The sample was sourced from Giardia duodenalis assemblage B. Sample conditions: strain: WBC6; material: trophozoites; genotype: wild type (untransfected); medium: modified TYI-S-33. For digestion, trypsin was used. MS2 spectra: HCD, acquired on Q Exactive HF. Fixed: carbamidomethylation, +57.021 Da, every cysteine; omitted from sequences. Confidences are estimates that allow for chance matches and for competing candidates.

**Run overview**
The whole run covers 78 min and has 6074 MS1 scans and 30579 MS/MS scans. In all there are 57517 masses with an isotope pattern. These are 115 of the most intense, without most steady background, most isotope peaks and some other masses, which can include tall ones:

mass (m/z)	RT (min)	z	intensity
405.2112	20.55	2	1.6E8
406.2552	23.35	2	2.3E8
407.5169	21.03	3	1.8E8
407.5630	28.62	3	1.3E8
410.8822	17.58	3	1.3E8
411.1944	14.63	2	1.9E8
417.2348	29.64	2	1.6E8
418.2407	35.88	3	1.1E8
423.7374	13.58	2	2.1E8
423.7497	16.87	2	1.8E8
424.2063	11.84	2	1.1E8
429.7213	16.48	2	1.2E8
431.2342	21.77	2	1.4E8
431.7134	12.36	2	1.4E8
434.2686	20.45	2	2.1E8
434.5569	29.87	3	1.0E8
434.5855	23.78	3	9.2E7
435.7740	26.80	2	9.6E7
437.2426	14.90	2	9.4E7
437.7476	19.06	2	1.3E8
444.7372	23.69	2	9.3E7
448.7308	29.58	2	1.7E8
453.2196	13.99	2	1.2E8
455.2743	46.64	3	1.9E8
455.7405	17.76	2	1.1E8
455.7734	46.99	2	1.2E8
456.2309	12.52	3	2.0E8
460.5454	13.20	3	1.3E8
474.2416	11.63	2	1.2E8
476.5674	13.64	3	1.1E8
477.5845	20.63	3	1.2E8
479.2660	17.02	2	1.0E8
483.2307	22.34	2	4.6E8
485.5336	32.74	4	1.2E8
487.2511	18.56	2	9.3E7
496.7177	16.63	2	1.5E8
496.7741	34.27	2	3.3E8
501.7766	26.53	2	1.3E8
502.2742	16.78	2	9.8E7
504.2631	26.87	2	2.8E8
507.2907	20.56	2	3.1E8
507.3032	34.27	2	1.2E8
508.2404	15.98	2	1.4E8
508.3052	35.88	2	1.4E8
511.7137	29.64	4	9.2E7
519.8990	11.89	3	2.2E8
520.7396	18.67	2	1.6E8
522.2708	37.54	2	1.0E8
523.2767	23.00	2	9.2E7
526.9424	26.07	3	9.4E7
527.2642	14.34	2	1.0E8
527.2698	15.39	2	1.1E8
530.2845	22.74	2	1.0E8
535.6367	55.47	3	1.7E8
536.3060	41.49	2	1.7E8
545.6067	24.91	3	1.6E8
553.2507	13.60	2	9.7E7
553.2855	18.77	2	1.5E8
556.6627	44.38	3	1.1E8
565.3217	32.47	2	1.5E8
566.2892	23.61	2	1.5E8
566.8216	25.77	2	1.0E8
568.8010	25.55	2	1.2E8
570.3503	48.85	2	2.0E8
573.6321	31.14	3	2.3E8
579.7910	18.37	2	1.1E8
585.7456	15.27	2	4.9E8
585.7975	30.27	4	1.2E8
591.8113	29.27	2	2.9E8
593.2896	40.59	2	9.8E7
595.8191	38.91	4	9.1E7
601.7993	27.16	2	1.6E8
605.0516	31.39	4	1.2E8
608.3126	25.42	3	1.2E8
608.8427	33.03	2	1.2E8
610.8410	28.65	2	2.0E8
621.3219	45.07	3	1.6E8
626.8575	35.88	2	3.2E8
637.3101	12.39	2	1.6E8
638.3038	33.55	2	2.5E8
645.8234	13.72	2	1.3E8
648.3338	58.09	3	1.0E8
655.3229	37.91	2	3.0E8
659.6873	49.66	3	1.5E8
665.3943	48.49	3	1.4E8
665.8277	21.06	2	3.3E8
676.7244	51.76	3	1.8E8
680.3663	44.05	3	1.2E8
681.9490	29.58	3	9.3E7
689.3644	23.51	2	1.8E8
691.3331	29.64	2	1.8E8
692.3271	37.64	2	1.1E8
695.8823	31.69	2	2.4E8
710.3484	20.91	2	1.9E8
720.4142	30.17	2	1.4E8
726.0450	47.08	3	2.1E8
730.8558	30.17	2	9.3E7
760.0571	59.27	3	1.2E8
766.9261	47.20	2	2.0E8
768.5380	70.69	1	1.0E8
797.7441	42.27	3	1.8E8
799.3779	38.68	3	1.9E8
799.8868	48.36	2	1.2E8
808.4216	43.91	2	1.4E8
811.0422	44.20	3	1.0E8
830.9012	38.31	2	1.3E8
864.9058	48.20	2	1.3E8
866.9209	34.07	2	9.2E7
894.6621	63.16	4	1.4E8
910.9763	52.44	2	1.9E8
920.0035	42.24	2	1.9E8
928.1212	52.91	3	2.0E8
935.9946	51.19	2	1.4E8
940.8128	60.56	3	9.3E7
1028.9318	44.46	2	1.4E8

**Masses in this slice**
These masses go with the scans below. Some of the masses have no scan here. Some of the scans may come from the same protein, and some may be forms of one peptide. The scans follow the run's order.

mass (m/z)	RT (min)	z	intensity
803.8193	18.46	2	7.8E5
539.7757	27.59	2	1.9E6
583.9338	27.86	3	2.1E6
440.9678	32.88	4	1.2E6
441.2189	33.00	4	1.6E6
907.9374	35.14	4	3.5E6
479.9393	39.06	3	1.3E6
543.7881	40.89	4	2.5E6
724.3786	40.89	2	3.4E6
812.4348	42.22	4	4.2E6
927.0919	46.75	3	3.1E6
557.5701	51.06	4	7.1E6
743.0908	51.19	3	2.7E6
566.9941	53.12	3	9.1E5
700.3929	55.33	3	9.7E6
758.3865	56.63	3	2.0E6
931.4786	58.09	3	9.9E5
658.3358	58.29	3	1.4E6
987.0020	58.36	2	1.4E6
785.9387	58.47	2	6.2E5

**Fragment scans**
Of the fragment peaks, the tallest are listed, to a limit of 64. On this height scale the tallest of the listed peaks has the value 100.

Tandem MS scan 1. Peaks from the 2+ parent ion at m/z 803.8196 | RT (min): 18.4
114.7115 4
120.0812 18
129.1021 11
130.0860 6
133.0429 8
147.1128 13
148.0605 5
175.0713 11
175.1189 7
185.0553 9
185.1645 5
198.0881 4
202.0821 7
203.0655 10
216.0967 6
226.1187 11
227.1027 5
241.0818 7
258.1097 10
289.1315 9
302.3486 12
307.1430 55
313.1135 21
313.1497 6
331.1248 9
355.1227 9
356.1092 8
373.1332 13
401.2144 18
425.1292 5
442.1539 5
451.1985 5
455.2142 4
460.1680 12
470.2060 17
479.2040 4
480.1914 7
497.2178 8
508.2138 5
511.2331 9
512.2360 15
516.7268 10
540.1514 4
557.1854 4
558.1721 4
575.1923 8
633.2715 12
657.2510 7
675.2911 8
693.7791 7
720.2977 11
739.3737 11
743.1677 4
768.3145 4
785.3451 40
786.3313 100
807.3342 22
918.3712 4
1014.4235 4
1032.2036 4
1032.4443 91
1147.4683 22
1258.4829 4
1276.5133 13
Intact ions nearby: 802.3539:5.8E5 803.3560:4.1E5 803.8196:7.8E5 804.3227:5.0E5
Likeliest peptide: DSQEDPQSSYYCK, probability 99%
Peaks accounted for: y(1) +K at 147.1128, y(2) +C at 307.1430, y(3) +Y at 470.2060, y(4) +Y at 633.2715, y(5) +S at 720.2977, y(6) +S at 807.3342, y(8) +PQ at 1032.4443, y(8)^2 at 516.7268, y(9) +D at 1147.4683, y(10) +E at 1276.5133, b(2) +DS at 203.0655, b(3) +Q at 331.1248, b(4) +E at 460.1680, b(5) +D at 575.1923, y(1)-H2O at 129.1021, y(1)-NH3 at 130.0860, y(2)-H2O at 289.1315, y(7)-NH3 at 918.3712, y(8)-H2O at 1014.4235, y(8)-NH3^2 at 508.2138, y(11)-H2O^2 at 693.7791, b(2)-H2O at 185.0553, b(3)-H2O at 313.1135, b(4)-H2O at 442.1539, b(5)-H2O at 557.1854, b(5)-NH3 at 558.1721, a(2) at 175.0713, internal SQ-H2O at 198.0881, internal SQ at 216.0967, internal PQ at 226.1187, internal QE at 258.1097, internal PQS at 313.1497, internal QED-H2O at 355.1227, internal QED at 373.1332, immonium C(cam) at 133.0429

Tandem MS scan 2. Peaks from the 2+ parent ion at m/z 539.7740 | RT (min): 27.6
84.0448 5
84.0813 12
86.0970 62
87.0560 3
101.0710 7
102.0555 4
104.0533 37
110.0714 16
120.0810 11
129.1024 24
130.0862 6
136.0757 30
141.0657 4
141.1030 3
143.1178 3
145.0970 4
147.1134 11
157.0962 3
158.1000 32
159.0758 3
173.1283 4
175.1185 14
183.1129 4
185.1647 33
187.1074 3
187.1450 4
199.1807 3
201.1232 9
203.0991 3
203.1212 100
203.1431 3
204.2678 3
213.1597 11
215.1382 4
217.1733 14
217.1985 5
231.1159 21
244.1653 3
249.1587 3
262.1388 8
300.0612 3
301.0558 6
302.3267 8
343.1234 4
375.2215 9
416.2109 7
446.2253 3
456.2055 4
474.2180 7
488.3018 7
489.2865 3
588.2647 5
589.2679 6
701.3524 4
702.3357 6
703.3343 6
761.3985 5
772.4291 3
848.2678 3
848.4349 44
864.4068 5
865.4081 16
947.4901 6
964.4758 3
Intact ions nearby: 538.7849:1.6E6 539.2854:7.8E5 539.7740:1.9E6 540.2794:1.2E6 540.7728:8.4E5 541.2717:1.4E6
Likeliest peptide: MVSGSELLDK, probability 99%
Peaks accounted for: y(1) +K at 147.1134, y(2) +D at 262.1388, y(3) +L at 375.2215, y(4) +L at 488.3018, y(7) +GSE at 761.3985, y(8) +S at 848.4349, y(9) +V at 947.4901, b(2) +MV at 231.1159, y(1)-H2O at 129.1024, y(1)-NH3 at 130.0862, y(8)-NH3^2 at 416.2109, a(2) at 203.1212, internal VS at 187.1074, immonium E-H2O at 84.0448, immonium K-NH3 at 84.0813, immonium L/I at 86.0970, immonium E at 102.0555, immonium M at 104.0533

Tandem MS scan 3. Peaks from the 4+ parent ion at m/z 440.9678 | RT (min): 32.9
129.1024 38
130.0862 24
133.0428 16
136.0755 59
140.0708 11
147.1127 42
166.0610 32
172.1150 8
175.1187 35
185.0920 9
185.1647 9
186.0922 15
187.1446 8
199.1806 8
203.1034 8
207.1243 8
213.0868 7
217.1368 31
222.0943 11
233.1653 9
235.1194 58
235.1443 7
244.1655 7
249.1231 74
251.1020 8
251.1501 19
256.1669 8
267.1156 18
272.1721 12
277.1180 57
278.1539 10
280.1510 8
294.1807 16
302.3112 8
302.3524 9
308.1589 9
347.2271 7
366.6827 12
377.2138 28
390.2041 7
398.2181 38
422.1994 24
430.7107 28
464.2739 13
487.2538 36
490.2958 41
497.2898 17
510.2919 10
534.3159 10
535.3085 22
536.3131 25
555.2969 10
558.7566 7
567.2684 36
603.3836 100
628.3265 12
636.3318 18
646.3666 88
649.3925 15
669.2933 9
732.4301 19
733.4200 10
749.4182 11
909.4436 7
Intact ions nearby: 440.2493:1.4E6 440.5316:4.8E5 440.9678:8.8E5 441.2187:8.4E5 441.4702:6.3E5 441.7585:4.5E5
Likeliest peptide: LHFVMCLQCGSRPR, probability 99%
Protein: Rdx family protein (QR46_1537, A0A132NXR3)
Peaks accounted for: y(1) +R at 175.1187, y(2) +P at 272.1721, y(6)^2 at 366.6827, y(7)^2 +Q at 430.7107, y(8)^2 +L at 487.2538, y(9)^2 +C at 567.2684, y(10)^3 +M at 422.1994, b(2) +LH at 251.1501, b(3) +F at 398.2181, b(4) +V at 497.2898, b(5) +M at 628.3265, y(5)-NH3 at 555.2969, y(5)-NH3^2 at 278.1539, y(9)-NH3^2 at 558.7566, immonium C(cam) at 133.0428

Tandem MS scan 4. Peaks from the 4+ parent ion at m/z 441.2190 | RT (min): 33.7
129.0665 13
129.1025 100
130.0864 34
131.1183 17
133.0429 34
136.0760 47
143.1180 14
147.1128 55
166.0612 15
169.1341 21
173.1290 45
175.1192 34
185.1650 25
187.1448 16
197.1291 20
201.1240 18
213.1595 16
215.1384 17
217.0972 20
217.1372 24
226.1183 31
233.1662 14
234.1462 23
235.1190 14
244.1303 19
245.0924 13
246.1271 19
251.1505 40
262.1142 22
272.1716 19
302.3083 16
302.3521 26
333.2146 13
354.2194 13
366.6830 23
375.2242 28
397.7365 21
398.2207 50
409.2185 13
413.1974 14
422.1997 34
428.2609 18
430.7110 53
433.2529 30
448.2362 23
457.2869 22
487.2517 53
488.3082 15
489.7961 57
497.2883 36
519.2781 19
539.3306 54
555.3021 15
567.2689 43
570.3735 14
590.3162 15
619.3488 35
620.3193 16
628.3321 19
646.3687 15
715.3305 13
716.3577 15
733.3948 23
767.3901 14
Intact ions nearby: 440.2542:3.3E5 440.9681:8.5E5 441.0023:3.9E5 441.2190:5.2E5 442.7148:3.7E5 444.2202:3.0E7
Likeliest peptide: LHFVMCLQCGSRPR as its M+1 isotope, probability 99%
Protein: Rdx family protein (QR46_1537, A0A132NXR3)
Peaks accounted for: y(1) +R at 175.1192, y(2) +P at 272.1716, y(6)^2 at 366.6830, y(7)^2 +Q at 430.7110, y(8)^2 +L at 487.2517, y(9)^2 +C at 567.2689, y(10)^3 +M at 422.1997, b(2) +LH at 251.1505, b(3) +F at 398.2207, b(4) +V at 497.2883, b(5) +M at 628.3321, y(5)-NH3 at 555.3021, y(6)-NH3 at 715.3305, immonium C(cam) at 133.0429

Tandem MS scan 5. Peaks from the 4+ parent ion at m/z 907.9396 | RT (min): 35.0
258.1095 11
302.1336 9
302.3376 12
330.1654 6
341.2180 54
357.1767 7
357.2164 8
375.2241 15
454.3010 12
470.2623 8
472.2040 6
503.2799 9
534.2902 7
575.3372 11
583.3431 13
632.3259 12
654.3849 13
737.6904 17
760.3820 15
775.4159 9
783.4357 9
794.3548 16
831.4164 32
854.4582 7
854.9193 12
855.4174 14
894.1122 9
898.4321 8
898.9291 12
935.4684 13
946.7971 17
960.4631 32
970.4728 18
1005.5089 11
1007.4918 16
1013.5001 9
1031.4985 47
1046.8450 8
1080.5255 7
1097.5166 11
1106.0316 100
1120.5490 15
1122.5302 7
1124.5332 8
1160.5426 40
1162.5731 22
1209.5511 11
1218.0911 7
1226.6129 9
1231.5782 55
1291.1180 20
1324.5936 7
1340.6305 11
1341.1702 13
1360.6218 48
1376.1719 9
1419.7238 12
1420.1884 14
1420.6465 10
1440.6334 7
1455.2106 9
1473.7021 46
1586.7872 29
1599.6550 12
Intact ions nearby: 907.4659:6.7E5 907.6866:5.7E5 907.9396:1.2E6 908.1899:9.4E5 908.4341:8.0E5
Likeliest peptide: VDSSTTQASAVEQLPEDERVEHVDTEQLSAASAK as its M+1 isotope, probability 90%
Peaks accounted for: y(6) at 534.2902, y(10) at 1005.5089, y(11) +D at 1120.5490, y(17)^2 at 935.4684, y(20)^2 +PED at 1106.0316, y(20)^3 at 737.6904, y(21)^2 +L at 1162.5731, y(22)^2 +Q at 1226.6129, y(23)^2 +E at 1291.1180, y(24)^3 +V at 894.1122, y(25)^2 +A at 1376.1719, y(26)^3 +S at 946.7971, y(27)^2 +A at 1455.2106, y(27)^3 at 970.4728, y(29)^3 +TQ at 1046.8450, y(30)^3 +T at 1080.5255, b(3) +VDS at 302.1336, y(20)-NH3^2 at 1097.5166, y(22)-NH3^2 at 1218.0911, b(5)-H2O at 472.2040, internal VEQ at 357.1767, internal VEQL at 470.2623

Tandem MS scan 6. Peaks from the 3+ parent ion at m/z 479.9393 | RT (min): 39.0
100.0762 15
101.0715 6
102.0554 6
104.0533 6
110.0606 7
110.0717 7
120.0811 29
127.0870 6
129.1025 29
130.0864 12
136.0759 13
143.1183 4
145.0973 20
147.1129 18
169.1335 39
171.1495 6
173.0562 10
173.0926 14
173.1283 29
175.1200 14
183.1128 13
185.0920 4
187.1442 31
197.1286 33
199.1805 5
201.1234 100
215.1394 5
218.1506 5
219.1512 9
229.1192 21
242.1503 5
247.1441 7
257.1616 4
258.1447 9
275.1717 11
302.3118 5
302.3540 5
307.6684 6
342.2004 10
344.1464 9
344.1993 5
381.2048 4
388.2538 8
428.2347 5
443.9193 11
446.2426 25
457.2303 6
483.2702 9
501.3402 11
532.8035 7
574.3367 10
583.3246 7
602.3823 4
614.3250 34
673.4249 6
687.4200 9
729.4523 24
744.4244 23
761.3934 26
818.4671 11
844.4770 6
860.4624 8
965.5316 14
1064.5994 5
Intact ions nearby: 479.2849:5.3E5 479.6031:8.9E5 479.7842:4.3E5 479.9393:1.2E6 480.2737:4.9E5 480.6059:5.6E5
Likeliest peptide: ATTVVFMIKPMAK as its M+1 isotope, probability 99%
Peaks accounted for: y(1) +K at 147.1129, y(2) +A at 218.1506, y(4) +PM at 446.2426, y(5) +K at 574.3367, y(6) +I at 687.4200, y(7) +M at 818.4671, y(8) +F at 965.5316, y(8)^2 at 483.2702, y(9) +V at 1064.5994, y(9)^2 at 532.8035, b(2) +AT at 173.0926, y(1)-H2O at 129.1025, y(1)-NH3 at 130.0864, y(2)-NH3 at 201.1234, y(4)-H2O at 428.2347, a(2) at 145.0973, immonium M at 104.0533, immonium F at 120.0811

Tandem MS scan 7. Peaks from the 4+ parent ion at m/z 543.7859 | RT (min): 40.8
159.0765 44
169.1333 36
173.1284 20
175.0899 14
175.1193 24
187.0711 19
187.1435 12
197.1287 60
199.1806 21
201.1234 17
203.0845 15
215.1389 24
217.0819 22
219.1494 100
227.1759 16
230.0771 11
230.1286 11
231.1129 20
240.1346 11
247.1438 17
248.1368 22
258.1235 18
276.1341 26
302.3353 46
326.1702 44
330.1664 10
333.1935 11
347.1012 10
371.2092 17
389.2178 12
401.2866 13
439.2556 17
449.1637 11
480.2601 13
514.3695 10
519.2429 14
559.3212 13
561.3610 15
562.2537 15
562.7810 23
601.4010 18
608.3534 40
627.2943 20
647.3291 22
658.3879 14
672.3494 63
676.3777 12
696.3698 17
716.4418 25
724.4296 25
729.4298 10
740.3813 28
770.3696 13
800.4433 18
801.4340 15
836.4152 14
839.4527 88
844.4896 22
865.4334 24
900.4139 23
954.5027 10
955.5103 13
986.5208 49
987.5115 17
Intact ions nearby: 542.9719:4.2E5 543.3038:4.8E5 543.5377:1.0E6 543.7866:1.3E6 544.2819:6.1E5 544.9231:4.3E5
Likeliest peptide: HLRDPEYVNAMQDSLLLR as its M+2 isotope, probability 85%
Peaks accounted for: y(1) +R at 175.1193, y(3) +LL at 401.2866, y(4) +L at 514.3695, y(5) +S at 601.4010, y(6) +D at 716.4418, y(7) +Q at 844.4896, b(9)^2 at 562.7810

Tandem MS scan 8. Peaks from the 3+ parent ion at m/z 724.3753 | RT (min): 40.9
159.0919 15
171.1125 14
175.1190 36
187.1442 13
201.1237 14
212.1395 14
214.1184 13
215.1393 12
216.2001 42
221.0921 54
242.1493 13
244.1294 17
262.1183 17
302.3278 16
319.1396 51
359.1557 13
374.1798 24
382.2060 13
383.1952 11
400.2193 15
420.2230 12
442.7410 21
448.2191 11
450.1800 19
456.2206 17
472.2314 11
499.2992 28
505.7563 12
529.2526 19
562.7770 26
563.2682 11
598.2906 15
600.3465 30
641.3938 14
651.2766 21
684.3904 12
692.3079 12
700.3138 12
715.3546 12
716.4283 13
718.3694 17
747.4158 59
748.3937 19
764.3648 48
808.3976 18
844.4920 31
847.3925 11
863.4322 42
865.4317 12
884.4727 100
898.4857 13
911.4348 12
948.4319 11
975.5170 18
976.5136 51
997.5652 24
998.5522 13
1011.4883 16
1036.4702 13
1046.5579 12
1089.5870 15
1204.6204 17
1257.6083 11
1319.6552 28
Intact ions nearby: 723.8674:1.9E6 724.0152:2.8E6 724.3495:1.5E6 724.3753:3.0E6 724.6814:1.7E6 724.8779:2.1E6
Likeliest peptide: HLRDPEYVNAMQDSLLLR as its M+1 isotope, probability 90%
Peaks accounted for: y(1) +R at 175.1190, y(6) at 716.4283, y(7) +Q at 844.4920, y(8) +M at 975.5170, y(9) +A at 1046.5579, b(7) at 911.4348, b(7)^2 at 456.2206, b(8)^2 +V at 505.7563, b(9)^2 +N at 562.7770, b(10)^2 +A at 598.2906, p-NH3^3 at 718.3694, y(8) 13C at 976.5136

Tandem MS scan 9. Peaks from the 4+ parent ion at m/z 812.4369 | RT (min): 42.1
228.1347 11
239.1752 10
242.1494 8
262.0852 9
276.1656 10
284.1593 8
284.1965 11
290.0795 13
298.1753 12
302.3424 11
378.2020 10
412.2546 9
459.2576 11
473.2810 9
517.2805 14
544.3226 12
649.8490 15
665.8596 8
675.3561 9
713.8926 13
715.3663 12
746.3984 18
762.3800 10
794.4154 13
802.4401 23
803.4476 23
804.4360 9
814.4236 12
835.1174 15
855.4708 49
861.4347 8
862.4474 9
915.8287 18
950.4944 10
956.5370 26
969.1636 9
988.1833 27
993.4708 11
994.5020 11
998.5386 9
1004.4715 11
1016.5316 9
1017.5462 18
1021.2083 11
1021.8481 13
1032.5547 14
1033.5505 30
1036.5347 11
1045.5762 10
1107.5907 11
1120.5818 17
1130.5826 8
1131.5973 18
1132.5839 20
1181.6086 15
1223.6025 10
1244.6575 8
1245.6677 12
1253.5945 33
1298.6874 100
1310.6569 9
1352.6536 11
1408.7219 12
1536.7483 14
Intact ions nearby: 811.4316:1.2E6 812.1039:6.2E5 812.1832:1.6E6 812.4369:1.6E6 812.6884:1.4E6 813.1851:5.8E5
Likeliest peptide: IAVGCEIVRPPQTDPSVKPGTSPIAMAAGGIR as its M+1 isotope, probability 90%
Peaks accounted for: y(5) at 473.2810, y(6) +A at 544.3226, y(7) +M at 675.3561, y(8) +A at 746.3984, y(10) +PI at 956.5370, y(14) at 1298.6874, y(14)^2 at 649.8490, y(15)^2 +K at 713.8926, y(18)^2 +PSV at 855.4708, y(25)^3 at 835.1174, y(27)^3 +EI at 915.8287, y(28)^3 +C at 969.1636, y(29)^3 +G at 988.1833, y(30)^3 +V at 1021.2083, b(3) +IAV at 284.1965, b(9) at 998.5386, internal AVG at 228.1347, internal PSV at 284.1593, internal SPI at 298.1753, internal PSVK at 412.2546

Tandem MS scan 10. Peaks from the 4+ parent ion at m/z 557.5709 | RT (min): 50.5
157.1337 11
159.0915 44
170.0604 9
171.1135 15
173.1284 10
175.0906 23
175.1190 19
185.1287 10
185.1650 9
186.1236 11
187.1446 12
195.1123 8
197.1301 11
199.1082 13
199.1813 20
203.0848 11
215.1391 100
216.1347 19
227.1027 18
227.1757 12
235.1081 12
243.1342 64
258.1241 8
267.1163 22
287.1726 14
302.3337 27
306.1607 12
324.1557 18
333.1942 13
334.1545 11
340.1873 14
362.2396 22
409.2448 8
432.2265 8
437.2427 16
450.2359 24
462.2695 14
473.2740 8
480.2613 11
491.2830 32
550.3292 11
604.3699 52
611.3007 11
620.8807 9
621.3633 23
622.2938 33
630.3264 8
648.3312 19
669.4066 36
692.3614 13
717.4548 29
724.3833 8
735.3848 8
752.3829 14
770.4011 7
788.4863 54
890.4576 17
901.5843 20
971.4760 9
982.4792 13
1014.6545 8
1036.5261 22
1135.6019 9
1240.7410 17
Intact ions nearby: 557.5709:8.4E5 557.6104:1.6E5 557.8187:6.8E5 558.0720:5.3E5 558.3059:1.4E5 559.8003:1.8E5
Likeliest peptide: LETGKYPTPPELLAIIESKK, probability 99%
Protein: Rdx family protein (QR46_1537, A0A132NXR3)
Peaks accounted for: y(3) +SKK at 362.2396, y(4) +E at 491.2830, y(5) +I at 604.3699, y(6) +I at 717.4548, y(7) +A at 788.4863, y(8) +L at 901.5843, y(9) +L at 1014.6545, y(11) +PE at 1240.7410, y(11)^2 at 620.8807, y(12)^2 +P at 669.4066, b(2) +LE at 243.1342, b(6) at 692.3614, b(8) +PT at 890.4576, y(4)-H2O at 473.2740, a(2) at 215.1391, internal LA-CO at 157.1337, internal PT-CO at 171.1135, internal LA at 185.1287, internal GK at 186.1236, internal PP at 195.1123, internal PT at 199.1082, internal LL-CO at 199.1813, internal SK at 216.1347, internal PE at 227.1027, internal LL at 227.1757, internal TGK at 287.1726, internal PPE at 324.1557, internal PEL at 340.1873, internal PPEL at 437.2427, internal TGKY at 450.2359, internal PPELLA at 621.3633

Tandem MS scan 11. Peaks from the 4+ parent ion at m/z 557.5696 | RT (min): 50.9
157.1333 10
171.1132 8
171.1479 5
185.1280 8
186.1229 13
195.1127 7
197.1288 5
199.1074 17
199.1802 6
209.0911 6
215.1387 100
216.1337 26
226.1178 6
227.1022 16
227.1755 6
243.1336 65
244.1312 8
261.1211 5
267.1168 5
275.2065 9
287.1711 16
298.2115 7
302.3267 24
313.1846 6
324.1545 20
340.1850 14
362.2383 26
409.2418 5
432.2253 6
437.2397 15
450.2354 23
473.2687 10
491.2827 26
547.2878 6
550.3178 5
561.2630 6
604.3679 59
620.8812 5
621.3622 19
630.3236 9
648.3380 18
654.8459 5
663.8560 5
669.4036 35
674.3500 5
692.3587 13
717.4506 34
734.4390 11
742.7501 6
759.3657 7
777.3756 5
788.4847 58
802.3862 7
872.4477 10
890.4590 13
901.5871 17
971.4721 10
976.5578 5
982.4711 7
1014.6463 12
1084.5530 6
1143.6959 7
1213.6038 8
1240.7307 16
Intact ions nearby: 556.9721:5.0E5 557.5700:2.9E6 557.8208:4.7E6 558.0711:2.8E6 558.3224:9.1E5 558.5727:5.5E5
Same precursor as scan 10 and at about the same time. The peaks in common include that scan's y(4), y(5), y(6), y(7), y(9), y(11), y(11)^2 and y(12)^2.
Likeliest peptide: LETGKYPTPPELLAIIESKK, probability 99%
Protein: Rdx family protein (QR46_1537, A0A132NXR3)
Peaks accounted for: y(2) +KK at 275.2065, y(3) +S at 362.2383, y(4) +E at 491.2827, y(5) +I at 604.3679, y(6) +I at 717.4506, y(7) +A at 788.4847, y(9) +LL at 1014.6463, y(10) +E at 1143.6959, y(11) +P at 1240.7307, y(11)^2 at 620.8812, y(12)^2 +P at 669.4036, b(2) +LE at 243.1336, b(6) at 692.3587, b(8) +PT at 890.4590, b(10) +PP at 1084.5530, b(11) +E at 1213.6038, b(12)^2 +L at 663.8560, y(4)-H2O at 473.2687, b(6)-H2O at 674.3500, b(8)-H2O at 872.4477, b(12)-H2O^2 at 654.8459, a(2) at 215.1387, internal LA-CO at 157.1333, internal PT-CO at 171.1132, internal LA at 185.1280, internal GK at 186.1229, internal PP at 195.1127, internal PT at 199.1074, internal LL-CO at 199.1802, internal PE-H2O at 209.0911, internal SK at 216.1337, internal PE at 227.1022, internal LL at 227.1755, internal YP at 261.1211, internal TGK at 287.1711, internal LLA at 298.2115, internal PPE at 324.1545, internal PEL at 340.1850, internal PPEL at 437.2397, internal TGKY at 450.2354, internal PPELL at 550.3178, internal PPELLA at 621.3622

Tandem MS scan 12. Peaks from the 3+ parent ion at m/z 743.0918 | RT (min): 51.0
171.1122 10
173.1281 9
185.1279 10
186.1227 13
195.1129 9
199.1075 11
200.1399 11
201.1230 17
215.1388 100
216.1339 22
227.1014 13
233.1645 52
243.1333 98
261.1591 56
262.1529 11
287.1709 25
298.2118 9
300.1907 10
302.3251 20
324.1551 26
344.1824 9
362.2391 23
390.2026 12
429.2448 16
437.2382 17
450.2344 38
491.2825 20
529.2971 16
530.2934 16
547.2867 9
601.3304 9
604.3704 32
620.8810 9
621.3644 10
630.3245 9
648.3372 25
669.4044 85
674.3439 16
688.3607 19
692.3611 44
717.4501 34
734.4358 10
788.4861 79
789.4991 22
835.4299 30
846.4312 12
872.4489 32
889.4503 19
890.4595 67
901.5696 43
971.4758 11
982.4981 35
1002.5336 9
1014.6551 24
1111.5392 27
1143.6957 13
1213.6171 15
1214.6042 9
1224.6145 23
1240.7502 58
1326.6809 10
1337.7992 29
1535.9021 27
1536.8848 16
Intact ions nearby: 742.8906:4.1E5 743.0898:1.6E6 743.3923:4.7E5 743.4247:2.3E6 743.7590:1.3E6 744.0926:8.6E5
The same neutral mass as scan 10, at another charge and at about the same time. Shared peaks include scan 10's y(5), y(6), y(7), y(8), y(9), y(11), y(11)^2 and y(12)^2.
Likeliest peptide: LETGKYPTPPELLAIIESKK, probability 99%
Protein: Rdx family protein (QR46_1537, A0A132NXR3)
Peaks accounted for: y(3) +SKK at 362.2391, y(4) +E at 491.2825, y(5) +I at 604.3704, y(6) +I at 717.4501, y(7) +A at 788.4861, y(8) +L at 901.5696, y(9) +L at 1014.6551, y(10) +E at 1143.6957, y(11) +P at 1240.7502, y(11)^2 at 620.8810, y(12) +P at 1337.7992, y(12)^2 at 669.4044, y(14) +PT at 1535.9021, b(2) +LE at 243.1333, b(3) +T at 344.1824, b(5) +GK at 529.2971, b(6) +Y at 692.3611, b(8) +PT at 890.4595, b(11) +PPE at 1213.6171, b(12) +L at 1326.6809, b(6)-H2O at 674.3439, b(8)-H2O at 872.4489, a(2) at 215.1388, internal PT-CO at 171.1122, internal LA at 185.1279, internal GK at 186.1227, internal PP at 195.1129, internal PT at 199.1075, internal SK at 216.1339, internal PE at 227.1014, internal TGK at 287.1709, internal LLA at 298.2118, internal PPE at 324.1551, internal PPEL at 437.2382, internal TGKY at 450.2344

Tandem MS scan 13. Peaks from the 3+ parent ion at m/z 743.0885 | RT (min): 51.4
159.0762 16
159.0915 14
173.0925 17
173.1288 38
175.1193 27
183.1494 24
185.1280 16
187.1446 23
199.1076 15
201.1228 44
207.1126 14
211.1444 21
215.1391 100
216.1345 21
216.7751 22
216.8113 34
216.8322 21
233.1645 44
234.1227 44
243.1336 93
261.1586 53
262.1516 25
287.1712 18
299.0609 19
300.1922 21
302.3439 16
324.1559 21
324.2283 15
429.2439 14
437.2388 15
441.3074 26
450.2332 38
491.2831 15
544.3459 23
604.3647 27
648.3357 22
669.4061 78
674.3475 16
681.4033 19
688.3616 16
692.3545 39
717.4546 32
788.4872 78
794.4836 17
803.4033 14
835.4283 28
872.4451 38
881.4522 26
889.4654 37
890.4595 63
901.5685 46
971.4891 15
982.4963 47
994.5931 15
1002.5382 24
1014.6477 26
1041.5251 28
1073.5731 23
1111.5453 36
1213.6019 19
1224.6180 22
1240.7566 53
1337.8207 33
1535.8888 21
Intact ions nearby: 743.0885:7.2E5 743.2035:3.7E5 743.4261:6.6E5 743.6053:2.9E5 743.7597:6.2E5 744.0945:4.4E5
Same neutral mass as scan 11, in a different charge state. Recurring here: that scan's b(11), y(4), y(5), y(6), y(7), y(9), y(11) and y(12)^2.
Likeliest peptide: LETGKYPTPPELLAIIESKK, probability 99%
Protein: Rdx family protein (QR46_1537, A0A132NXR3)
Peaks accounted for: y(4) at 491.2831, y(5) +I at 604.3647, y(6) +I at 717.4546, y(7) +A at 788.4872, y(8) +L at 901.5685, y(9) +L at 1014.6477, y(11) +PE at 1240.7566, y(12) +P at 1337.8207, y(12)^2 at 669.4061, y(14) +PT at 1535.8888, b(2) +LE at 243.1336, b(6) at 692.3545, b(8) +PT at 890.4595, b(11) +PPE at 1213.6019, b(6)-H2O at 674.3475, b(8)-H2O at 872.4451, a(2) at 215.1391, internal TG at 159.0762, internal LA at 185.1280, internal PT at 199.1076, internal SK at 216.1345, internal TGK at 287.1712, internal PPE at 324.1559, internal PPEL at 437.2388, internal TGKY at 450.2332

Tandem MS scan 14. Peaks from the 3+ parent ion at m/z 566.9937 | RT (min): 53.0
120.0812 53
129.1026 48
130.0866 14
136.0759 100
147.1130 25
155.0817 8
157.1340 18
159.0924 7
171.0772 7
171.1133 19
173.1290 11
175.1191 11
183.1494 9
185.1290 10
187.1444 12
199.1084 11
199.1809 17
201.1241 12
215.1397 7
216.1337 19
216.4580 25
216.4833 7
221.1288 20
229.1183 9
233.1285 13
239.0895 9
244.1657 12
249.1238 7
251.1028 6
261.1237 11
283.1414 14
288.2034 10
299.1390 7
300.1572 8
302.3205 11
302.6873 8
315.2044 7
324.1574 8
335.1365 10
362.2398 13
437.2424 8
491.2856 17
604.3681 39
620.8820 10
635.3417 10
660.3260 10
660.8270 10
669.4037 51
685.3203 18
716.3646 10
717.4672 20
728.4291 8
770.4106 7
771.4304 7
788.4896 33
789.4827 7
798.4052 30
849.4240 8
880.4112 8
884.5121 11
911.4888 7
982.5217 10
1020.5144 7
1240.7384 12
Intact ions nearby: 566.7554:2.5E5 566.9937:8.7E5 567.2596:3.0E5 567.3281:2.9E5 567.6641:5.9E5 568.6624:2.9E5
Relative to scan 13, the neutral mass is about 528.28 Da lighter. Recurring here: scan 13's y(4), y(5), y(7) and y(12)^2. Moved by the same mass: scan 13's b(11) to 685.3203 (b(6) here).
Likeliest peptide: YPTPPELLAIIESKK, probability 99%
Protein: Rdx family protein (QR46_1537, A0A132NXR3)
Peaks accounted for: y(1) +K at 147.1130, y(3) +SK at 362.2398, y(4) +E at 491.2856, y(5) +I at 604.3681, y(5)^2 at 302.6873, y(7) +AI at 788.4896, y(11)^2 at 620.8820, y(12)^2 +P at 669.4037, b(2) +YP at 261.1237, b(6) at 685.3203, b(7) +L at 798.4052, b(8) +L at 911.4888, b(9) +A at 982.5217, y(1)-H2O at 129.1026, y(1)-NH3 at 130.0866, a(2) at 233.1285, a(7) at 770.4106, internal LA-CO at 157.1340, internal PT-CO at 171.1133, internal LA at 185.1290, internal PT at 199.1084, internal SK at 216.1337, internal PPE at 324.1574, internal PPEL at 437.2424, internal PTPPEL at 635.3417, immonium Y at 136.0759

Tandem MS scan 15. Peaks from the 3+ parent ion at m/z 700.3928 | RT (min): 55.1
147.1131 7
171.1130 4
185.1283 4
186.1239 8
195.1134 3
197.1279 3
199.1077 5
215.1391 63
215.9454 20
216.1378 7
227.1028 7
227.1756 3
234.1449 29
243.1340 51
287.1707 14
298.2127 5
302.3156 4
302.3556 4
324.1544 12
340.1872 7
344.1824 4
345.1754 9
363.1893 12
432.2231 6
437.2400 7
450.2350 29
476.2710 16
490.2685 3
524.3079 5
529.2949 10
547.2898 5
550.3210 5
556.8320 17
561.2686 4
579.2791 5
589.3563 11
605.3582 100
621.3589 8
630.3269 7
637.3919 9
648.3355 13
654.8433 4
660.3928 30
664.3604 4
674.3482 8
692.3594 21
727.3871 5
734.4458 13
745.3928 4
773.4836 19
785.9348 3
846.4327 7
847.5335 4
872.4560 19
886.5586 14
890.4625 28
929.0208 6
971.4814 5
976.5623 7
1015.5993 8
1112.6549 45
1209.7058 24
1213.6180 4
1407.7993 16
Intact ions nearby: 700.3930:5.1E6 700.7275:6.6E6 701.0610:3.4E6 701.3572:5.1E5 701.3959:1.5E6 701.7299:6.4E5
Relative to scan 13, this peptide measures about 128.09 Da lighter. Shared peaks include scan 13's b(2), b(6), b(8) and b(11). Moved by the same mass: that scan's y(4) to 363.1893 (y(3) here), y(5) to 476.2710 (y(4) here), y(6) to 589.3563 (y(5) here), y(7) to 660.3928 (y(6) here), y(8) to 773.4836 (y(7) here).
Likeliest peptide: LETGKYPTPPELLAIIESK, probability 99%
Protein: Rdx family protein (QR46_1537, A0A132NXR3)
Peaks accounted for: y(1) +K at 147.1131, y(2) +S at 234.1449, y(3) +E at 363.1893, y(4) +I at 476.2710, y(5) +I at 589.3563, y(6) +A at 660.3928, y(7) +L at 773.4836, y(8) +L at 886.5586, y(9) +E at 1015.5993, y(10) +P at 1112.6549, y(10)^2 at 556.8320, y(11) +P at 1209.7058, y(11)^2 at 605.3582, y(13) +PT at 1407.7993, y(14)^2 +Y at 785.9348, y(17)^2 +TGK at 929.0208, b(2) +LE at 243.1340, b(3) +T at 344.1824, b(5) +GK at 529.2949, b(6) +Y at 692.3594, b(8) +PT at 890.4625, b(11) +PPE at 1213.6180, y(2)-H2O at 216.1378, y(3)-H2O at 345.1754, b(6)-H2O at 674.3482, b(8)-H2O at 872.4560, b(12)-H2O^2 at 654.8433, a(2) at 215.1391, internal PT-CO at 171.1130, internal LA at 185.1283, internal GK at 186.1239, internal PP at 195.1134, internal PT at 199.1077, internal PE at 227.1028, internal LL at 227.1756, internal TGK at 287.1707, internal LLA at 298.2127, internal PPE at 324.1544, internal PEL at 340.1872, internal PPEL at 437.2400, internal TGKY at 450.2350, internal KYPT at 490.2685, internal PELLA at 524.3079, internal PPELL at 550.3210, internal PPELLA at 621.3589, internal PELLAI at 637.3919

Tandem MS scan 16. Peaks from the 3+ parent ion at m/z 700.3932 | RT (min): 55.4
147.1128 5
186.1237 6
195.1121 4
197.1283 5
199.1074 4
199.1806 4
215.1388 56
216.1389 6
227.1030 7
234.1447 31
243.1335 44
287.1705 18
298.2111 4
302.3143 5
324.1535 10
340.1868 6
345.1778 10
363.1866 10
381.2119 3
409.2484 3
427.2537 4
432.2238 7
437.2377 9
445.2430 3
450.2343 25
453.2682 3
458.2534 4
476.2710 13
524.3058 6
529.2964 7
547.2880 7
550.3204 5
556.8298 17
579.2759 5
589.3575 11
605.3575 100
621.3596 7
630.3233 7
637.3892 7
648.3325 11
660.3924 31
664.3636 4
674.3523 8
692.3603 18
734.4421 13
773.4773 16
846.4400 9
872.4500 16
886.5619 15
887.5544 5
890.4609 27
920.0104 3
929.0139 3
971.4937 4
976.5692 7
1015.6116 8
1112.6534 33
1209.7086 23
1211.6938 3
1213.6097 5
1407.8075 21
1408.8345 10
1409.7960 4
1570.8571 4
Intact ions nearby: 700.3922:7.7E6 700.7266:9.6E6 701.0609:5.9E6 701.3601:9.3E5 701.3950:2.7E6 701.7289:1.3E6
The same precursor as scan 15 and at about the same time. Shared peaks include scan 15's y(8), y(9), y(10), y(10)^2, y(11), y(11)^2, y(13) and y(17)^2.
Likeliest peptide: LETGKYPTPPELLAIIESK, probability 99%
Protein: Rdx family protein (QR46_1537, A0A132NXR3)
Peaks accounted for: y(1) +K at 147.1128, y(2) +S at 234.1447, y(3) +E at 363.1866, y(4) +I at 476.2710, y(5) +I at 589.3575, y(6) +A at 660.3924, y(7) +L at 773.4773, y(8) +L at 886.5619, y(9) +E at 1015.6116, y(10) +P at 1112.6534, y(10)^2 at 556.8298, y(11) +P at 1209.7086, y(11)^2 at 605.3575, y(13) +PT at 1407.8075, y(14) +Y at 1570.8571, y(17)^2 +TGK at 929.0139, b(2) +LE at 243.1335, b(5) +TGK at 529.2964, b(6) +Y at 692.3603, b(8) +PT at 890.4609, b(11) +PPE at 1213.6097, y(3)-H2O at 345.1778, y(17)-H2O^2 at 920.0104, b(6)-H2O at 674.3523, b(8)-H2O at 872.4500, a(2) at 215.1388, a(6) at 664.3636, internal GK at 186.1237, internal PP at 195.1121, internal PT at 199.1074, internal PE at 227.1030, internal TGK at 287.1705, internal LLA at 298.2111, internal PPE at 324.1535, internal PEL at 340.1868, internal ELLA at 427.2537, internal PPEL at 437.2377, internal TGKY at 450.2343, internal PELL at 453.2682, internal PELLA at 524.3058, internal PPELL at 550.3204, internal PPELLA at 621.3596, internal PELLAI at 637.3892

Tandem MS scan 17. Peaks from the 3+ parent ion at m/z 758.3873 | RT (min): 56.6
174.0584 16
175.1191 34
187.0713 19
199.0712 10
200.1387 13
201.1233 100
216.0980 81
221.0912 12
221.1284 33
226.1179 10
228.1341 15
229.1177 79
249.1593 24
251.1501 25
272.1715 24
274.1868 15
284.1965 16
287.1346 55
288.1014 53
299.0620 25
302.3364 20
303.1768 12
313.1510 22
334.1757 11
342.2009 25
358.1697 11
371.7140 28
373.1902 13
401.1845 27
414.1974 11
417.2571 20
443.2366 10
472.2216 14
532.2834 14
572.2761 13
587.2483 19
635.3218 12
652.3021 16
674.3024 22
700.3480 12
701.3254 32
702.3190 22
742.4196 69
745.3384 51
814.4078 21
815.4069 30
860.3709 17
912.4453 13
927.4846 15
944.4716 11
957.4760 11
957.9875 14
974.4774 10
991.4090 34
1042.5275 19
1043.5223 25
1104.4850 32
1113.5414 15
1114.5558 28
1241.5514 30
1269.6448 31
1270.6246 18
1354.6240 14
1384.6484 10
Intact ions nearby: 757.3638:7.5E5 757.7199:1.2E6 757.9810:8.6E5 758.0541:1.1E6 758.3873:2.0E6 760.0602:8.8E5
Likeliest peptide: TNAAYGLLILHLMDAPNAGCR as its M+2 isotope, probability 99%
Peaks accounted for: y(1) +R at 175.1191, y(6) at 674.3024, y(7) +A at 745.3384, y(8) +D at 860.3709, y(9) +M at 991.4090, y(10) +L at 1104.4850, y(11) +H at 1241.5514, y(12) +L at 1354.6240, y(17)^2 at 957.4760, b(2) +TN at 216.0980, b(3) +A at 287.1346, b(4) +A at 358.1697, b(2)-NH3 at 199.0712, internal GLL at 284.1965, internal YGL at 334.1757

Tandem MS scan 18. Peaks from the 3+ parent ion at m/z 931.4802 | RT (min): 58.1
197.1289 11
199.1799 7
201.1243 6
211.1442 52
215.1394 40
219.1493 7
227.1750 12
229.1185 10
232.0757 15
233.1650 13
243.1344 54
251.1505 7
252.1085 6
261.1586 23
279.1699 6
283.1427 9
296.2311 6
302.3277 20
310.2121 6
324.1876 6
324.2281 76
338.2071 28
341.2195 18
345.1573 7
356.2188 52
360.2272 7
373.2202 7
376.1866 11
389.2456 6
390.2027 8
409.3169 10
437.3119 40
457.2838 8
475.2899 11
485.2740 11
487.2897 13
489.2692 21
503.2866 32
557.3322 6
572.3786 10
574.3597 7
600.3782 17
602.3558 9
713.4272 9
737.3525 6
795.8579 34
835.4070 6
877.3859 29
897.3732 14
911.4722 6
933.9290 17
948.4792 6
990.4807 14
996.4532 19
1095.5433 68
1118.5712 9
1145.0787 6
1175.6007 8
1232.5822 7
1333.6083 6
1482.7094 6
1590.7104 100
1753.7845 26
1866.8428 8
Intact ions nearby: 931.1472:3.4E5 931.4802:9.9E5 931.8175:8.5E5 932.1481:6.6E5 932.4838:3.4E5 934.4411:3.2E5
Likeliest peptide: EILFVPIIIYPCTHVVCSTCIEK as its M+1 isotope, probability 99%
Peaks accounted for: y(3) +IEK at 389.2456, y(6) +STC at 737.3525, y(7) +C at 897.3732, y(8) +V at 996.4532, y(10) +HV at 1232.5822, y(11) +T at 1333.6083, y(13) +PC at 1590.7104, y(13)^2 at 795.8579, y(14) +Y at 1753.7845, y(14)^2 at 877.3859, y(15) +I at 1866.8428, y(15)^2 at 933.9290, y(16)^2 +I at 990.4807, y(18)^2 +PI at 1095.5433, y(19)^2 +V at 1145.0787, b(2) +EI at 243.1344, b(3) +L at 356.2188, b(4) +F at 503.2866, b(5) +V at 602.3558, b(3)-H2O at 338.2071, b(4)-H2O at 485.2740, a(2) at 215.1394, a(4) at 475.2899, a(5) at 574.3597, internal VP at 197.1289, internal IL-CO at 199.1799, internal PI at 211.1442, internal IL at 227.1750, internal LF-CO at 233.1650, internal LF at 261.1586, internal VPI at 310.2121, internal PII at 324.2281, internal LFV at 360.2272, internal PIII at 437.3119, internal LFVP at 457.2838, internal IIYP at 487.2897, internal PIIIY at 600.3782

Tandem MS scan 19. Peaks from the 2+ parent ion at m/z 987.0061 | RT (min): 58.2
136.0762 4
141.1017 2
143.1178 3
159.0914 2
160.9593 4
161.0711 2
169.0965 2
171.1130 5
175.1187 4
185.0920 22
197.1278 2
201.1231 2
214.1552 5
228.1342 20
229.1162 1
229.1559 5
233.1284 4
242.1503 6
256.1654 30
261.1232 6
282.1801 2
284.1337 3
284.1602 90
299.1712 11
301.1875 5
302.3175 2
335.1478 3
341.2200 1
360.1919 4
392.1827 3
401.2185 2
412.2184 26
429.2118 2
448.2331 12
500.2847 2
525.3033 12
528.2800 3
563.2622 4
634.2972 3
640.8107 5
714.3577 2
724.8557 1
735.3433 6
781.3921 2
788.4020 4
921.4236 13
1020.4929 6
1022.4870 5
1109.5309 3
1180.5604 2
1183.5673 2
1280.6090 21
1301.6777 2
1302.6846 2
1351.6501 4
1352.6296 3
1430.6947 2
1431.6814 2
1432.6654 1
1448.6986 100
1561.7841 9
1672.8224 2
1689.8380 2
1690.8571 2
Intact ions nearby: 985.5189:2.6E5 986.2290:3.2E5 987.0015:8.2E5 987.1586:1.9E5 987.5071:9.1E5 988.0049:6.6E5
Likeliest peptide: [Acetyl]-AAVQLPAPYVWTADICR, probability 99%
Peaks accounted for: y(1) +R at 175.1187, y(2) +C at 335.1478, y(3) +I at 448.2331, y(4) +D at 563.2622, y(5) +A at 634.2972, y(6) +T at 735.3433, y(7) +W at 921.4236, y(8) +V at 1020.4929, y(10) +PY at 1280.6090, y(10)^2 at 640.8107, y(11) +A at 1351.6501, y(12) +P at 1448.6986, y(12)^2 at 724.8557, y(13) +L at 1561.7841, y(13)^2 at 781.3921, y(14) +Q at 1689.8380, b(2) +[Acetyl]-AA at 185.0920, b(3) +V at 284.1602, b(4) +Q at 412.2184, b(5) +L at 525.3033, y(12)-H2O at 1430.6947, y(12)-NH3 at 1431.6814, y(14)-NH3 at 1672.8224, a(3) at 256.1654, internal PA-CO at 141.1017, internal AV-CO at 143.1178, internal PA at 169.0965, internal AV at 171.1130, internal DI-CO at 201.1231, internal QL-CO at 214.1552, internal VQ at 228.1342, internal DI at 229.1162, internal PY-CO at 233.1284, internal QL at 242.1503, internal PY at 261.1232, internal LPA at 282.1801, internal AVQ at 299.1712, internal VQL at 341.2200, internal PYV at 360.1919, internal PAPY at 429.2118, internal PAPYV at 528.2800, internal PAPYVW at 714.3577, immonium Y at 136.0762, immonium W at 159.0914

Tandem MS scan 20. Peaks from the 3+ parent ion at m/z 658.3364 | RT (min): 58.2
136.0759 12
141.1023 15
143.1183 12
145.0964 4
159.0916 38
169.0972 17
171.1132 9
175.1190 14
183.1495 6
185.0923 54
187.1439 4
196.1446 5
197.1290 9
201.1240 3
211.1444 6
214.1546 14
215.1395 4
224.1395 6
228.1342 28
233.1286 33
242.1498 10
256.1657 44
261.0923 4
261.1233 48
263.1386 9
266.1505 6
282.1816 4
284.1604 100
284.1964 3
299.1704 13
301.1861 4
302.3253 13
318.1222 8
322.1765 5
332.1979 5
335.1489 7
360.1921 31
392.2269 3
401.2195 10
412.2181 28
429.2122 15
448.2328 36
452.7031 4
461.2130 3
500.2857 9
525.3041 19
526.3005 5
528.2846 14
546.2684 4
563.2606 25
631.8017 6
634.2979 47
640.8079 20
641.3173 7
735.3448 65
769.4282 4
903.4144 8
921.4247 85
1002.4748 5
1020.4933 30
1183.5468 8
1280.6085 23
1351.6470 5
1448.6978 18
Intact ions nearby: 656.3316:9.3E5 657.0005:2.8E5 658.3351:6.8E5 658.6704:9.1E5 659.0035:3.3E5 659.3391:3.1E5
Same neutral mass as scan 19, at another charge and at about the same time. Shared peaks include scan 19's y(5), y(6), y(7), y(8), y(10), y(10)^2, y(11) and y(12).
Likeliest peptide: [Acetyl]-AAVQLPAPYVWTADICR, probability 99%
Peaks accounted for: y(1) +R at 175.1190, y(2) +C at 335.1489, y(3) +I at 448.2328, y(4) +D at 563.2606, y(5) +A at 634.2979, y(6) +T at 735.3448, y(7) +W at 921.4247, y(7)^2 at 461.2130, y(8) +V at 1020.4933, y(9) +Y at 1183.5468, y(10) +P at 1280.6085, y(10)^2 at 640.8079, y(11) +A at 1351.6470, y(12) +P at 1448.6978, b(2) +[Acetyl]-AA at 185.0923, b(3) +V at 284.1604, b(4) +Q at 412.2181, b(5) +L at 525.3041, y(2)-NH3 at 318.1222, y(7)-H2O at 903.4144, y(7)-NH3^2 at 452.7031, y(8)-H2O at 1002.4748, y(10)-H2O^2 at 631.8017, b(3)-H2O at 266.1505, a(3) at 256.1657, internal PA-CO at 141.1023, internal AV-CO at 143.1183, internal PA at 169.0972, internal AV at 171.1132, internal LP-CO at 183.1495, internal LP at 211.1444, internal QL-CO at 214.1546, internal VQ at 228.1342, internal PY-CO at 233.1286, internal QL at 242.1498, internal PY at 261.1233, internal YV at 263.1386, internal LPA at 282.1816, internal AVQ at 299.1704, internal PYV at 360.1921, internal PAPY at 429.2122, internal PAPYV at 528.2846, internal PYVW at 546.2684, immonium Y at 136.0759, immonium W at 159.0916

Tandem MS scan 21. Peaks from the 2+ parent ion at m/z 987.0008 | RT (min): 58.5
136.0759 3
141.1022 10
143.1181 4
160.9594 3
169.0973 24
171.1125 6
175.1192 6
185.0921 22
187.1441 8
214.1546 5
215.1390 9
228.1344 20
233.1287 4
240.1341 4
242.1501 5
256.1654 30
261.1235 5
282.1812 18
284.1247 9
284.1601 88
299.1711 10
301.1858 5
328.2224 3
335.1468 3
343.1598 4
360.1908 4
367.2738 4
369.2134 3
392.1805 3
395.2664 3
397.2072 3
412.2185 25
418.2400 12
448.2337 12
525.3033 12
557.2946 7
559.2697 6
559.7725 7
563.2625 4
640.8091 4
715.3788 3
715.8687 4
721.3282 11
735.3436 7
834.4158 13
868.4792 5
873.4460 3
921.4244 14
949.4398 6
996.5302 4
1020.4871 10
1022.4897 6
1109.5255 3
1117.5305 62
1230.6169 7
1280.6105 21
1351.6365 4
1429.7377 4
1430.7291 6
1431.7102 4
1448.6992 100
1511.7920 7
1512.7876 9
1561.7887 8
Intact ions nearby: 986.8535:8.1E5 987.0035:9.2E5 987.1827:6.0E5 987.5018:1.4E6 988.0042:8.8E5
Same neutral mass as scan 20, in a different charge state and at about the same time. Shared peaks include that scan's y(4), y(6), y(7), y(8), y(10), y(10)^2, y(11) and y(12).
Likeliest peptide: [Acetyl]-AAVQLPAPYVWTADICR, probability 98%
Peaks accounted for: y(1) +R at 175.1192, y(2) +C at 335.1468, y(3) +I at 448.2337, y(4) +D at 563.2625, y(6) +TA at 735.3436, y(7) +W at 921.4244, y(8) +V at 1020.4871, y(10) +PY at 1280.6105, y(10)^2 at 640.8091, y(11) +A at 1351.6365, y(12) +P at 1448.6992, y(13) +L at 1561.7887, b(2) +[Acetyl]-AA at 185.0921, b(3) +V at 284.1601, b(4) +Q at 412.2185, b(5) +L at 525.3033, a(3) at 256.1654, internal PA-CO at 141.1022, internal AV-CO at 143.1181, internal PA at 169.0973, internal AV at 171.1125, internal QL-CO at 214.1546, internal VQ at 228.1344, internal PY-CO at 233.1287, internal QL at 242.1501, internal PY at 261.1235, internal LPA at 282.1812, internal AVQ at 299.1711, internal PYV at 360.1908, immonium Y at 136.0759

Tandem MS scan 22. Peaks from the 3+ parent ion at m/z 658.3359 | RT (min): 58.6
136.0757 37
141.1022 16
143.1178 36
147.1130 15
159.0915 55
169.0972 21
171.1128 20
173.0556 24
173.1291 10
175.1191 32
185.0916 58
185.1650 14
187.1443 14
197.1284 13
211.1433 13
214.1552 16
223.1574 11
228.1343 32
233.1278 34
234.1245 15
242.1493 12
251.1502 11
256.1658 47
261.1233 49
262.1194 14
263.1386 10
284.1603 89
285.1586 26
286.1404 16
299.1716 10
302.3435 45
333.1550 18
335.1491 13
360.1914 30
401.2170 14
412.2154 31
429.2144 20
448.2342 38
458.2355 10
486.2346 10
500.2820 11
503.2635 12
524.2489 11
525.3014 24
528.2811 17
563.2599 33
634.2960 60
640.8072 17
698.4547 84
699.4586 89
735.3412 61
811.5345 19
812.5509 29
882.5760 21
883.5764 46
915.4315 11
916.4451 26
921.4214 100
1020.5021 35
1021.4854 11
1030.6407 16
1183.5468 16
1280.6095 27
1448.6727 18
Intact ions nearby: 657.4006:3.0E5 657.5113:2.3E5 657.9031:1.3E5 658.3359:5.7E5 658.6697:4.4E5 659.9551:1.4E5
The same neutral mass as scan 21, in a different charge state and at about the same time. Shared peaks include that scan's y(2), y(3), y(4), y(6), y(7), y(8), y(10) and y(10)^2.
Likeliest peptide: [Acetyl]-AAVQLPAPYVWTADICR, probability 99%
Peaks accounted for: y(1) +R at 175.1191, y(2) +C at 335.1491, y(3) +I at 448.2342, y(4) +D at 563.2599, y(5) +A at 634.2960, y(6) +T at 735.3412, y(7) +W at 921.4214, y(8) +V at 1020.5021, y(9) +Y at 1183.5468, y(10) +P at 1280.6095, y(10)^2 at 640.8072, b(2) +[Acetyl]-AA at 185.0916, b(3) +V at 284.1603, b(4) +Q at 412.2154, b(5) +L at 525.3014, a(3) at 256.1658, internal PA-CO at 141.1022, internal AV-CO at 143.1178, internal PA at 169.0972, internal AV at 171.1128, internal LP at 211.1433, internal QL-CO at 214.1552, internal VQ at 228.1343, internal PY-CO at 233.1278, internal QL at 242.1493, internal PY at 261.1233, internal YV at 263.1386, internal AVQ at 299.1716, internal PYV at 360.1914, internal PAPY at 429.2144, internal VWTA at 458.2355, internal PAPYV at 528.2811, immonium Y at 136.0757, immonium W at 159.0915

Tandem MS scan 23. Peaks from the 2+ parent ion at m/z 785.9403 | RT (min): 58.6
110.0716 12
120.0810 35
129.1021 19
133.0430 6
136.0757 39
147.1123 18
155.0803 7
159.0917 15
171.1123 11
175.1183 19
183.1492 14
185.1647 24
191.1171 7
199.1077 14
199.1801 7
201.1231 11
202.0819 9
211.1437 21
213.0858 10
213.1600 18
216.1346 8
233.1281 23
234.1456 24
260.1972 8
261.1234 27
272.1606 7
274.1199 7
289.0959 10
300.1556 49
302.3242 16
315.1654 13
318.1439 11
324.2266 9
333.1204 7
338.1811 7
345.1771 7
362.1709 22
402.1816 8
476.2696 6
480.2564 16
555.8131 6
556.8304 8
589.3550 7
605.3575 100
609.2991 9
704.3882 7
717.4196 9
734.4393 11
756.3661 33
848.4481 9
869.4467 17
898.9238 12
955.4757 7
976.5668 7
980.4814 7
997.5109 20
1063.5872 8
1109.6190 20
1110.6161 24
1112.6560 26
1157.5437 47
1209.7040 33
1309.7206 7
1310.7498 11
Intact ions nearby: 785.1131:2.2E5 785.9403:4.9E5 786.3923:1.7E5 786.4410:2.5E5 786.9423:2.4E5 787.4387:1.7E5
Compared with scan 14, the neutral mass is about 128.09 Da lighter. Shared peaks include scan 14's b(2) and y(1). Shifted by that mass, divided by the ion's charge: scan 14's y(3) to 234.1456 (y(2) here), y(5) to 476.2696 (y(4) here), y(11)^2 to 556.8304 (y(10)^2 here), y(12)^2 to 605.3575 (y(11)^2 here).
Likeliest peptide: YPTPPELLAIIESK, probability 99%
Protein: Rdx family protein (QR46_1537, A0A132NXR3)
Peaks accounted for: y(1) +K at 147.1123, y(2) +S at 234.1456, y(4) +IE at 476.2696, y(5) +I at 589.3550, y(10) at 1112.6560, y(10)^2 at 556.8304, y(11) +P at 1209.7040, y(11)^2 at 605.3575, y(12) +T at 1310.7498, b(2) +YP at 261.1234, b(3) +T at 362.1709, y(1)-H2O at 129.1021, y(2)-H2O at 216.1346, y(3)-H2O at 345.1771, a(2) at 233.1281, immonium Y at 136.0757
Apparently also in the isolation window: ADLICQIFEAAYR, 2+, precursor 785.39. Ions: y(1) at 175.1183, b(3) at 300.1556, y(2) at 338.1811, y(4) at 480.2564, y(5) at 609.2991, y(6) at 756.3661, y(7) at 869.4467, y(8) at 997.5109, y(9) at 1157.5437

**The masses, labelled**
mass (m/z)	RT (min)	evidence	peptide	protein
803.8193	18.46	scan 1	DSQEDPQSSYYCK	-
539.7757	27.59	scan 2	MVSGSELLDK	-
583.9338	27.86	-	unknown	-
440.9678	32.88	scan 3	LHFVMCLQCGSRPR	Rdx family protein (A0A132NXR3)
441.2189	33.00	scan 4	LHFVMCLQCGSRPR as its M+1 isotope	Rdx family protein (A0A132NXR3)
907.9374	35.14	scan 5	VDSSTTQASAVEQLPEDERVEHVDTEQLSAASAK as its M+1 isotope	-
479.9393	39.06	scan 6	ATTVVFMIKPMAK as its M+1 isotope	-
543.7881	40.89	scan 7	HLRDPEYVNAMQDSLLLR as its M+2 isotope	-
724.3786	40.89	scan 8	HLRDPEYVNAMQDSLLLR as its M+1 isotope	-
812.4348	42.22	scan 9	IAVGCEIVRPPQTDPSVKPGTSPIAMAAGGIR as its M+1 isotope	-
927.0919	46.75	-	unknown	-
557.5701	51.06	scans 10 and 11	LETGKYPTPPELLAIIESKK	Rdx family protein (A0A132NXR3)
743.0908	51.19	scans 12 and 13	LETGKYPTPPELLAIIESKK	Rdx family protein (A0A132NXR3)
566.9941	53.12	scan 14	YPTPPELLAIIESKK	Rdx family protein (A0A132NXR3)
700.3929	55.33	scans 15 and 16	LETGKYPTPPELLAIIESK	Rdx family protein (A0A132NXR3)
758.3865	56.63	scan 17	TNAAYGLLILHLMDAPNAGCR as its M+2 isotope	-
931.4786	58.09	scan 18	EILFVPIIIYPCTHVVCSTCIEK as its M+1 isotope	-
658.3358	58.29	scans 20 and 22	[Acetyl]-AAVQLPAPYVWTADICR	-
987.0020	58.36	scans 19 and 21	[Acetyl]-AAVQLPAPYVWTADICR	-
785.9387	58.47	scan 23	YPTPPELLAIIESK	Rdx family protein (A0A132NXR3)

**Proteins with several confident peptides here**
- Scans 3, 4, 10, 11, 12, 13, 14, 15, 16 and 23: 5 peptides of Rdx family protein (QR46_1537, A0A132NXR3). These scans cover residues 84-97 and 137-156 of its 156 residues.